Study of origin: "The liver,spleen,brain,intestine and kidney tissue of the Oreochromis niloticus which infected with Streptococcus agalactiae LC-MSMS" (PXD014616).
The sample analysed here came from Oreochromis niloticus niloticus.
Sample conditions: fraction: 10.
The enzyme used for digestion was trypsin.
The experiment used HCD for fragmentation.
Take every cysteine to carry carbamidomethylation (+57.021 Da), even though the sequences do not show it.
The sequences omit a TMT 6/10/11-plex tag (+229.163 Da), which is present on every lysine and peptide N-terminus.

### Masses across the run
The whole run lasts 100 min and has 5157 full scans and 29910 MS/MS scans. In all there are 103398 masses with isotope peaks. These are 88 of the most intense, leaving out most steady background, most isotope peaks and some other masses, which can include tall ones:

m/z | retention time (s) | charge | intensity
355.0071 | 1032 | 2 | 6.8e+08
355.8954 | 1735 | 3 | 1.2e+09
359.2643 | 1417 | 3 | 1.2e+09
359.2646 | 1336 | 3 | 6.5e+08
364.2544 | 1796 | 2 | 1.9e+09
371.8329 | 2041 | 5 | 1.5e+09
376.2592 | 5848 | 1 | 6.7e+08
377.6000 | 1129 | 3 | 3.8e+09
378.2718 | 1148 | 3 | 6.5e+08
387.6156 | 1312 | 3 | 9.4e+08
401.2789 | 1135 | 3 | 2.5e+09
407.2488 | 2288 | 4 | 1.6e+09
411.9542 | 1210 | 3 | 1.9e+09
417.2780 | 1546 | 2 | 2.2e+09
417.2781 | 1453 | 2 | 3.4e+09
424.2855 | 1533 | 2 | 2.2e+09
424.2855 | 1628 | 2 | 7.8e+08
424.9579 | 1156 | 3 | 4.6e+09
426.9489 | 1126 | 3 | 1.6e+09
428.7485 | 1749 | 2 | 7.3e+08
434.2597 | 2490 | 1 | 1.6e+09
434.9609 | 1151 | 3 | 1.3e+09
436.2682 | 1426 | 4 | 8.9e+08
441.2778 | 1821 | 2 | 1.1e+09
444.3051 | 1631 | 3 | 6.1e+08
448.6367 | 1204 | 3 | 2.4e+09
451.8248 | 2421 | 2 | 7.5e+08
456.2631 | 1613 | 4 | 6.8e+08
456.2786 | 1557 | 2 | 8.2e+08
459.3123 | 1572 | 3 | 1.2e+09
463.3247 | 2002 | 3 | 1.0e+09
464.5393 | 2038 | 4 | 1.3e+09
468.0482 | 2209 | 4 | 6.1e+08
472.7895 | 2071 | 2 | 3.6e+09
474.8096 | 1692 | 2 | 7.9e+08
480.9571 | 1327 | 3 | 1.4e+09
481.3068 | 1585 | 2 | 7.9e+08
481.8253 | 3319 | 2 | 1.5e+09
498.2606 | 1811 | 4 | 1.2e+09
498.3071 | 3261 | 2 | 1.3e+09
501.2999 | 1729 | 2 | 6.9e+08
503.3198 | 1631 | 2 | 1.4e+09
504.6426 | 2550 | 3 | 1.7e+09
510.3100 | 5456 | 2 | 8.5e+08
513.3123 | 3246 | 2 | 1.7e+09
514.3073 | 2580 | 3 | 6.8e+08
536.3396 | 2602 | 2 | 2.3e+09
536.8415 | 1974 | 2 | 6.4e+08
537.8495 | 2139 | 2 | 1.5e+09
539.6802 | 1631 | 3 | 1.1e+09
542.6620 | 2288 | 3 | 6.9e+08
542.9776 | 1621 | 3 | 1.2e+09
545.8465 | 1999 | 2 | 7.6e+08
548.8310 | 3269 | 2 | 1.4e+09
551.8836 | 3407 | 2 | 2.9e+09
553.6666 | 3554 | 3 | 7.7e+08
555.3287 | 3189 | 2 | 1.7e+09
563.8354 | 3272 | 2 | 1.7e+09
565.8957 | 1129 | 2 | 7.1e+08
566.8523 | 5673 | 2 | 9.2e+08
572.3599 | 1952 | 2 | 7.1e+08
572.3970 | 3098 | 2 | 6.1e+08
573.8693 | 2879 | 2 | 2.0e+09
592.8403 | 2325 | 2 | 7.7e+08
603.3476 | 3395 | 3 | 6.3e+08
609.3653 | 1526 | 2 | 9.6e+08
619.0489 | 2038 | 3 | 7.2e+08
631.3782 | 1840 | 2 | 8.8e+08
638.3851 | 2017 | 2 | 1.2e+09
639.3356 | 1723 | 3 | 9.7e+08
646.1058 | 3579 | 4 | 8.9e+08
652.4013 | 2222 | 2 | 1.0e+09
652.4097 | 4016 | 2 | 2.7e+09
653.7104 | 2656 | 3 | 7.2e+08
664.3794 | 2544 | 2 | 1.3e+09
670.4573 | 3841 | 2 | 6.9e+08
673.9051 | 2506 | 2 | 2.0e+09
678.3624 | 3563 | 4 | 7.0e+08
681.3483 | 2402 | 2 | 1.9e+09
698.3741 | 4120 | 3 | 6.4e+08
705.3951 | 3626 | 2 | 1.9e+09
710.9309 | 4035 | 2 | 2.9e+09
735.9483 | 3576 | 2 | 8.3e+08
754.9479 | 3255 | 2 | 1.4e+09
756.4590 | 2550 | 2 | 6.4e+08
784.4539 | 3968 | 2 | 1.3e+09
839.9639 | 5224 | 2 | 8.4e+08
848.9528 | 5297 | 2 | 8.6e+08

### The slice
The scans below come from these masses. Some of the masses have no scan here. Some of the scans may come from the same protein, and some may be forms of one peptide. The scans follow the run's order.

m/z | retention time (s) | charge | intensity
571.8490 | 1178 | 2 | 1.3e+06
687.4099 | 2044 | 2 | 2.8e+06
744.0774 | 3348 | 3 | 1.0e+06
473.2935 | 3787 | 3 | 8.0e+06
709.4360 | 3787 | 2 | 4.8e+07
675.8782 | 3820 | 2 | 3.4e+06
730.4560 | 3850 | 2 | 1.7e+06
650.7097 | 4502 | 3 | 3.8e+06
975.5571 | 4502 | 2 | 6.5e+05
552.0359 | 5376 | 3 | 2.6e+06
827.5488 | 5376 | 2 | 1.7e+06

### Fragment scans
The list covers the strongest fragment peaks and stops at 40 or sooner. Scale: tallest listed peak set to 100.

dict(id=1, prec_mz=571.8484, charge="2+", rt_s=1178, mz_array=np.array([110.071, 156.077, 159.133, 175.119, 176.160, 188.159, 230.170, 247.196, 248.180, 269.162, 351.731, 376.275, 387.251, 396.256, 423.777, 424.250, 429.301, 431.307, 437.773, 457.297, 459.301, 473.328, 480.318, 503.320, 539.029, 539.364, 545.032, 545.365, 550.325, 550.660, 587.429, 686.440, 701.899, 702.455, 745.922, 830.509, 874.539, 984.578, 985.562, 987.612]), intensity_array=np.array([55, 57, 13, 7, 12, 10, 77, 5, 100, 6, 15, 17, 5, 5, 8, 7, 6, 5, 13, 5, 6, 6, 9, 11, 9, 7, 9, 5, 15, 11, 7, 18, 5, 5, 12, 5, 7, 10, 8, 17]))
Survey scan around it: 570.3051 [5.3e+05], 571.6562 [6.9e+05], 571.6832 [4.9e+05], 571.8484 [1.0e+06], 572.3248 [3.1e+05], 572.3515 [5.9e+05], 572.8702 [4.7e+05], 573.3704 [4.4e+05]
Identified fragments: nothing assigned
Possible identities: not identified

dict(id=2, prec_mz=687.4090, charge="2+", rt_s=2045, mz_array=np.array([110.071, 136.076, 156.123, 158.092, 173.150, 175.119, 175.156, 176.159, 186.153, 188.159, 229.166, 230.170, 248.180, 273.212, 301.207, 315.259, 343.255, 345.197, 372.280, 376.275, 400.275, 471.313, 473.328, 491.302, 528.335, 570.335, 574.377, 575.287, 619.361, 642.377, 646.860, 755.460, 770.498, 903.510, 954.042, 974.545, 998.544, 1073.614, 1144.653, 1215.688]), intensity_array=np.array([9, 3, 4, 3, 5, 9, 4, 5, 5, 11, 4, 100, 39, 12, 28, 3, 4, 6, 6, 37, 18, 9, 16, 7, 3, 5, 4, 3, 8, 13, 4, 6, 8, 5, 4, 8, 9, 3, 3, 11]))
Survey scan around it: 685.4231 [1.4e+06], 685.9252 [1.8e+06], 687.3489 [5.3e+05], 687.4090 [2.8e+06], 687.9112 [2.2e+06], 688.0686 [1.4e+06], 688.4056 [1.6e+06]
Identified fragments:
cleaved tag 230.170
a(1) 273.212
b(1) 301.207
a(2) 372.280
y(1) 376.275
b(2) 400.275
b(3) 471.313
y(2) 491.302
b(4) 528.335
y(3) 619.361
b(5) 642.377
b(6) 755.460
y(6) 903.510
y(7) 974.545
b(8) 998.544
y(8) 1073.614
Possible identities:
- AVAGNIQDK (99%)
Protein: a variant or close relative of Vinculin (VCL, A0A669ED67)

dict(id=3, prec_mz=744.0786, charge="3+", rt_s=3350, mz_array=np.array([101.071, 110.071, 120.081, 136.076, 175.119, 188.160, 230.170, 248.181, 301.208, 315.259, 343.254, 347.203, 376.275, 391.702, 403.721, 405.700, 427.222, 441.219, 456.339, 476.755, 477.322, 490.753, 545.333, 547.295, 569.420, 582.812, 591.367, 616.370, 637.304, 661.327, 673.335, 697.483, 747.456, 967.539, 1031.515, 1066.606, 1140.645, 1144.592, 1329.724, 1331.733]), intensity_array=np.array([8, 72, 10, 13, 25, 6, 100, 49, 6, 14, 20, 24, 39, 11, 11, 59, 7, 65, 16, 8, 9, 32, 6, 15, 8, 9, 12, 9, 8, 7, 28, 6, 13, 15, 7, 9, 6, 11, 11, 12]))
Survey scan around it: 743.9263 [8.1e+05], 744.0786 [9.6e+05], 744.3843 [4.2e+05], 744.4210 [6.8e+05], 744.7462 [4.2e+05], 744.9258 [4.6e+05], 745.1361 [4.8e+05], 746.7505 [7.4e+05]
Identified fragments:
imm. H 110.071
imm. Y 136.076
cleaved tag 230.170
y(1) 376.275
b(5)++ 405.700
b(6)++ 441.219
y(2) 477.322
b(7)++ 490.753
b(8)++ 547.295
b(9)++ 582.812
y(3) 591.367
b(4) 673.335
y(5) 747.456
y(7) 967.539
y(8) 1066.606
Possible identities:
- DDVNHAVLAVGYGVNTK (99%)
Protein: Cathepsin K (ctsk, A0A669CX17)
Probably co-isolated: LLLQEAQDTAR [z=2] - y(1) 175.119, y(3) 347.203, b(2) 456.339, b(3) 569.420, y(6) 661.327, b(4) 697.483, y(9) 1031.515, b(8) 1140.645, y(10) 1144.592

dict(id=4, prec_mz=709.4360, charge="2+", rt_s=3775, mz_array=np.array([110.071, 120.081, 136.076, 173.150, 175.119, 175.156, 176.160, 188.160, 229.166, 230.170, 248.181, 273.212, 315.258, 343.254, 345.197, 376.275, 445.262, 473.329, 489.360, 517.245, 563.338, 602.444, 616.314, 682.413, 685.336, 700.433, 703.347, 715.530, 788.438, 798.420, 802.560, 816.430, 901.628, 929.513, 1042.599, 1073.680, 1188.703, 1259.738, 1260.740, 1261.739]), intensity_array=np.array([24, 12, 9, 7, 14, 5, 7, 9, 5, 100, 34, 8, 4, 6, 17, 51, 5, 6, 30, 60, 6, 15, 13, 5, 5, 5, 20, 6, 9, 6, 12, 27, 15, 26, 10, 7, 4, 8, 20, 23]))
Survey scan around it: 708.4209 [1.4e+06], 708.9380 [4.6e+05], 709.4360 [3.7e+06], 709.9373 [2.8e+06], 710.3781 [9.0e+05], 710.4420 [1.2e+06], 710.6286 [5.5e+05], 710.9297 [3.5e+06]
Identified fragments:
cleaved tag 230.170
b(1) 345.197
y(1) 376.275
y(2) 489.360
b(3) 517.245
y(3) 602.444
b(4) 616.314
b(5)-H2O 685.336
parent-H2O++ 700.433
b(5) 703.347
y(4) 715.530
a(6) 788.438
b(6)-H2O 798.420
y(5) 802.560
b(6) 816.430
y(6) 901.628
b(7) 929.513
b(8) 1042.599
y(8) 1073.680
Possible identities:
- DGDVSLILK (99%)
Protein: Ig-like domain-containing protein (LOC109201339, I3J0D4)

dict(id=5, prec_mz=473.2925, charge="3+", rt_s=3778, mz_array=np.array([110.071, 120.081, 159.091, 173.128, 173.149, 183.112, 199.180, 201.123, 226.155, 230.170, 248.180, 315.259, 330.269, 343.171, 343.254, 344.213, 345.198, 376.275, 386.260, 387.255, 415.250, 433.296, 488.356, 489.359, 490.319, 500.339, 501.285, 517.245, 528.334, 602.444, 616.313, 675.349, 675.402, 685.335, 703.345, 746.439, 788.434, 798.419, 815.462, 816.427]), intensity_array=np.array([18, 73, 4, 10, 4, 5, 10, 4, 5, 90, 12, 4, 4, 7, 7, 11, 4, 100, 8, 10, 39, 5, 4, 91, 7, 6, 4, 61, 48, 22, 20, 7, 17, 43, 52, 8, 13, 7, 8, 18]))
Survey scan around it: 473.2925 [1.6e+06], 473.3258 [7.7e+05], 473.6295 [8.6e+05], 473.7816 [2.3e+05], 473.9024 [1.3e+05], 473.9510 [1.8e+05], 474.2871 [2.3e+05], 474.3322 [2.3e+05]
Same neutral mass as scan 4, at another charge and at about the same time. The peaks in common include scan 4's b(1), b(3), b(4), b(5), b(6), y(1), y(2) and y(3).
Identified fragments:
internal-SL-CO 173.128
internal-SL-H2O 183.112
internal-SL 201.123
cleaved tag 230.170
b(1) 345.198
y(1) 376.275
y(2) 489.359
b(3) 517.245
y(8)-H2O++ 528.334
y(3) 602.444
b(4) 616.313
a(5) 675.349
b(5)-H2O 685.335
b(5) 703.345
a(6) 788.434
b(6)-H2O 798.419
b(6) 816.427
Possible identities:
- DGDVSLILK (99%)
Protein: Ig-like domain-containing protein (LOC109201339, I3J0D4)

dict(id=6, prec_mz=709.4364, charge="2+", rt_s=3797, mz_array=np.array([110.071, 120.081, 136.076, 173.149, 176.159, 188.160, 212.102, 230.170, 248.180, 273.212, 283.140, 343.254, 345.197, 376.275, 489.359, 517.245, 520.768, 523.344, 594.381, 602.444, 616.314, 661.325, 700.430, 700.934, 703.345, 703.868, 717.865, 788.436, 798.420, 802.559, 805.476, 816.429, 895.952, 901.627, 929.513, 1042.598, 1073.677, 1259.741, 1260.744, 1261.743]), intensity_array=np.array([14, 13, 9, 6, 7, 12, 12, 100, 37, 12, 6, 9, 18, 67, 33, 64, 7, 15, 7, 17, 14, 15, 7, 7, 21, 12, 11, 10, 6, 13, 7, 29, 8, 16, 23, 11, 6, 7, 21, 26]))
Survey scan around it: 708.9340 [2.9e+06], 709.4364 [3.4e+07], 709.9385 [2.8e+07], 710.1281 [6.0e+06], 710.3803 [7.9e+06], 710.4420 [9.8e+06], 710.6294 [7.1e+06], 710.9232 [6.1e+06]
The same precursor as scan 4 and at about the same time. Recurring here: scan 4's b(7), b(8), y(1), y(2), y(3), y(5), y(6) and y(8).
Identified fragments:
cleaved tag 230.170
b(1) 345.197
y(1) 376.275
y(2) 489.359
b(3) 517.245
y(3) 602.444
b(4) 616.314
parent-H2O++ 700.430
parent-H2O++ iso1 700.934
b(5) 703.345
a(6) 788.436
b(6)-H2O 798.420
y(5) 802.559
b(6) 816.429
y(6) 901.627
b(7) 929.513
b(8) 1042.598
y(8) 1073.677
Possible identities:
- DGDVSLILK (99%)
Protein: Ig-like domain-containing protein (LOC109201339, I3J0D4)

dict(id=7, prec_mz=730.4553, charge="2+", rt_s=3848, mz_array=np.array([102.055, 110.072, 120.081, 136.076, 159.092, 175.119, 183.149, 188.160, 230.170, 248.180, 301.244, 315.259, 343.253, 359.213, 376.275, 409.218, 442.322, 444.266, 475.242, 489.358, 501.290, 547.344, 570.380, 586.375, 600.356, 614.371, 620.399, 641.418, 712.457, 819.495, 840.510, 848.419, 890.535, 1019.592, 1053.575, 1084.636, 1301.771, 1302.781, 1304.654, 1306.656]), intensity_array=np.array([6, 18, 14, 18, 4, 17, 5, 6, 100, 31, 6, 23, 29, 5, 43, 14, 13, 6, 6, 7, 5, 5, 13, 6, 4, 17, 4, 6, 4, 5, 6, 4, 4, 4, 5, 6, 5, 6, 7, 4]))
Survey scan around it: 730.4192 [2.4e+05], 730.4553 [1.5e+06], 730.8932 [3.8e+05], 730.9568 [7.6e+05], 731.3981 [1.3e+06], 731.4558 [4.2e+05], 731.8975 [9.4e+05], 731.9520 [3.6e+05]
Identified fragments:
cleaved tag 230.170
a(1) 315.259
b(1) 343.253
y(1) 376.275
b(2) 442.322
y(2) 489.358
y(7)-NH3++ 501.290
b(3) 570.380
y(3) 620.399
b(4) 641.418
b(5) 712.457
y(5) 819.495
b(6) 840.510
y(6) 890.535
b(8) 1084.636
Possible identities:
- LVQAAQMLK (99%)
Protein: a variant or close relative of Vinculin (VCL, A0A669ED67)

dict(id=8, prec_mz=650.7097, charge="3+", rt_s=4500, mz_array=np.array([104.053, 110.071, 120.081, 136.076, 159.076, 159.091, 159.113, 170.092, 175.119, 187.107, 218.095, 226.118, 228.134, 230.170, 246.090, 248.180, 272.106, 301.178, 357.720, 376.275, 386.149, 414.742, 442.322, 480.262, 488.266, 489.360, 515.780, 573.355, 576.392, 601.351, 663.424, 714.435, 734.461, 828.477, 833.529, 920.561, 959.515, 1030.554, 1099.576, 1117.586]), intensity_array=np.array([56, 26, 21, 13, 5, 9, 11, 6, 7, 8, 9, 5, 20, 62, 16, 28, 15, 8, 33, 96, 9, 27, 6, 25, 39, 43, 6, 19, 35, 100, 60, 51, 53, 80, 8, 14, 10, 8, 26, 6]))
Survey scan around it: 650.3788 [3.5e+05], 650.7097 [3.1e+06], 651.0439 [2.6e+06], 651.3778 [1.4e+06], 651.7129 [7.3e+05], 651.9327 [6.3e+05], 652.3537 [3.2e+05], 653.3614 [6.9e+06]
Identified fragments:
imm. M 104.053
internal-AS 159.076
internal-SV-CO 159.113
internal-SV 187.107
internal-NM-CO 218.095
internal-NI 228.134
cleaved tag 230.170
internal-NM 246.090
y(1) 376.275
b(3) 488.266
y(2) 489.360
a(4) 573.355
y(3) 576.392
b(4) 601.351
y(4) 663.424
b(5) 714.435
y(5) 734.461
b(6) 828.477
y(6) 833.529
y(7) 920.561
b(7) 959.515
b(8) 1030.554
b(9)-H2O 1099.576
b(9) 1117.586
Possible identities:
- SGNIINMASVASSIK (99%)
Protein: Dehydrogenase/reductase SDR family member 6 (BDH2, I3KB31)

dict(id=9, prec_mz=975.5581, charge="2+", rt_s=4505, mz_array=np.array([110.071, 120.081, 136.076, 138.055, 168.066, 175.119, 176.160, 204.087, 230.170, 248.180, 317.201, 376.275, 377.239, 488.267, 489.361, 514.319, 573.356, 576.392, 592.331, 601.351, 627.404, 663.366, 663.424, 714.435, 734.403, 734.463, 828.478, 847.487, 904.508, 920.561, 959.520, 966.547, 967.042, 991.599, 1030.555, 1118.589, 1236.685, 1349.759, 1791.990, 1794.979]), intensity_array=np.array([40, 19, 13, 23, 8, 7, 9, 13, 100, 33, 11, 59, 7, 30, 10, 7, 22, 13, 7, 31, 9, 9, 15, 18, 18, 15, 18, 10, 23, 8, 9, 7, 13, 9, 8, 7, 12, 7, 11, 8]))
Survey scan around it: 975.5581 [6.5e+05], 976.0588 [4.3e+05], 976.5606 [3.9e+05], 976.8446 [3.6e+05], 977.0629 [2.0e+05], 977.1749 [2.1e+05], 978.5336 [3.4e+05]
Same neutral mass as scan 8, in a different charge state and at about the same time. Shared peaks include that scan's b(7), b(8), y(1), y(2), y(3), y(4), y(5) and y(7).
Identified fragments:
cleaved tag 230.170
b(1) 317.201
y(1) 376.275
b(3) 488.267
y(2) 489.361
a(4) 573.356
y(3) 576.392
b(4) 601.351
y(4) 663.424
b(5) 714.435
y(5) 734.463
b(6) 828.478
y(7) 920.561
b(7) 959.520
parent-H2O++ 966.547
parent-NH3++ 967.042
y(8) 991.599
b(8) 1030.555
y(10) 1236.685
y(11) 1349.759
Possible identities:
- SGNIINMASVASSIK (99%)
Protein: Dehydrogenase/reductase SDR family member 6 (BDH2, I3KB31)

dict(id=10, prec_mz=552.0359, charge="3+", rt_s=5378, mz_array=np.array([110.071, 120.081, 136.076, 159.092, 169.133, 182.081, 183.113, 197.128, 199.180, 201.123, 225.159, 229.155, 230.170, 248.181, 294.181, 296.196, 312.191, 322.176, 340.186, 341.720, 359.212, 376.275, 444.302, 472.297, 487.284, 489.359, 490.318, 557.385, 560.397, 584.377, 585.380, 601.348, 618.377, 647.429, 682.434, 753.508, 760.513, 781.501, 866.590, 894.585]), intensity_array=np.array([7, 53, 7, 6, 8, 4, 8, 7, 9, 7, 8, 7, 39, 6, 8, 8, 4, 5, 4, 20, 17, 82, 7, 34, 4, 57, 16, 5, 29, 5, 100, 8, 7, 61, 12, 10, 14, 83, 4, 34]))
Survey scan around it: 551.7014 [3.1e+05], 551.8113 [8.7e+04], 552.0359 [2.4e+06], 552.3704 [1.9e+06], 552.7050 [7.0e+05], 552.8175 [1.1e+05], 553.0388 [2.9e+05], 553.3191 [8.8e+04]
Identified fragments:
internal-PV-CO 169.133
internal-IS-H2O 183.113
internal-PV 197.128
internal-IS 201.123
cleaved tag 230.170
b(1) 359.212
y(1) 376.275
a(2) 444.302
b(2) 472.297
y(2) 489.359
a(3) 557.385
y(3) 560.397
b(3) 585.380
y(4) 647.429
b(4) 682.434
a(5) 753.508
y(5) 760.513
b(5) 781.501
a(6) 866.590
b(6) 894.585
Possible identities:
- ELLPVLISAIK (99%)
Protein: a variant or close relative of Vinculin (VCL, A0A669ED67)

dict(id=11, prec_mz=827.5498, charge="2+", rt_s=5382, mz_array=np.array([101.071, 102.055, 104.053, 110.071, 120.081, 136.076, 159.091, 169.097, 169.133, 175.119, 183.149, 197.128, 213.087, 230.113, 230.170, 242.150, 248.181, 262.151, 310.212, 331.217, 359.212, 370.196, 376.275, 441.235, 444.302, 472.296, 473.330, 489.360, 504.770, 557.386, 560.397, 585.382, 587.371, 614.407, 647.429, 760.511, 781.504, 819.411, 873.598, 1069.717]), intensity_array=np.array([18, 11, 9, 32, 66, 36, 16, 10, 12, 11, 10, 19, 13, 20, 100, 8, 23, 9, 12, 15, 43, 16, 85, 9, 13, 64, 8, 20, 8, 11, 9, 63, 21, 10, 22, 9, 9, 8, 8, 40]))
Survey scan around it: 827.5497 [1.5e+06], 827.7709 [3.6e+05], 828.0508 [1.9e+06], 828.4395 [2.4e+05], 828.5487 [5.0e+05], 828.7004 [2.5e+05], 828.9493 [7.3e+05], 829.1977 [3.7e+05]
The same neutral mass as scan 10, in a different charge state and at about the same time. Shared peaks include scan 10's b(2), b(3), b(5), y(1), y(2), y(3), y(4) and y(5).
Identified fragments:
imm. E 102.055
internal-PV-CO 169.133
internal-PV 197.128
cleaved tag 230.170
internal-LPV 310.212
a(1) 331.217
b(1) 359.212
y(1) 376.275
a(2) 444.302
b(2) 472.296
y(2) 489.360
a(3) 557.386
y(3) 560.397
b(3) 585.382
y(4) 647.429
y(5) 760.511
b(5) 781.504
y(6) 873.598
y(8) 1069.717
Possible identities:
- ELLPVLISAIK (99%)
Protein: a variant or close relative of Vinculin (VCL, A0A669ED67)

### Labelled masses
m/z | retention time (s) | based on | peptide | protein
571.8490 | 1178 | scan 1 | no label | -
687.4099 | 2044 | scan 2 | AVAGNIQDK | a variant or close relative of VCL
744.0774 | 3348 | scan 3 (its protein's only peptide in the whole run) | DDVNHAVLAVGYGVNTK | ctsk (rests on one peptide)
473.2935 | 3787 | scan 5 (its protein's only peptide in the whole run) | DGDVSLILK | Ig-like domain-containing protein (I3J0D4) (rests on one peptide)
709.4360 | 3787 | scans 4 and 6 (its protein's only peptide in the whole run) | DGDVSLILK | Ig-like domain-containing protein (I3J0D4) (rests on one peptide)
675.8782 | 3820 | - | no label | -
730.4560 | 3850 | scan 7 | LVQAAQMLK | a variant or close relative of VCL
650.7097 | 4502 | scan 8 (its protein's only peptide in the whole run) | SGNIINMASVASSIK | BDH2 (rests on one peptide)
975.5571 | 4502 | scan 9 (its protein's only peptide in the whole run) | SGNIINMASVASSIK | BDH2 (rests on one peptide)
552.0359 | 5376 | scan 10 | ELLPVLISAIK | a variant or close relative of VCL
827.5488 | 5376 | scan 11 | ELLPVLISAIK | a variant or close relative of VCL

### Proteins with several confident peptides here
- Scans 2, 7, 10 and 11: 3 peptides of Vinculin (VCL, A0A669ED67) or of its close relatives.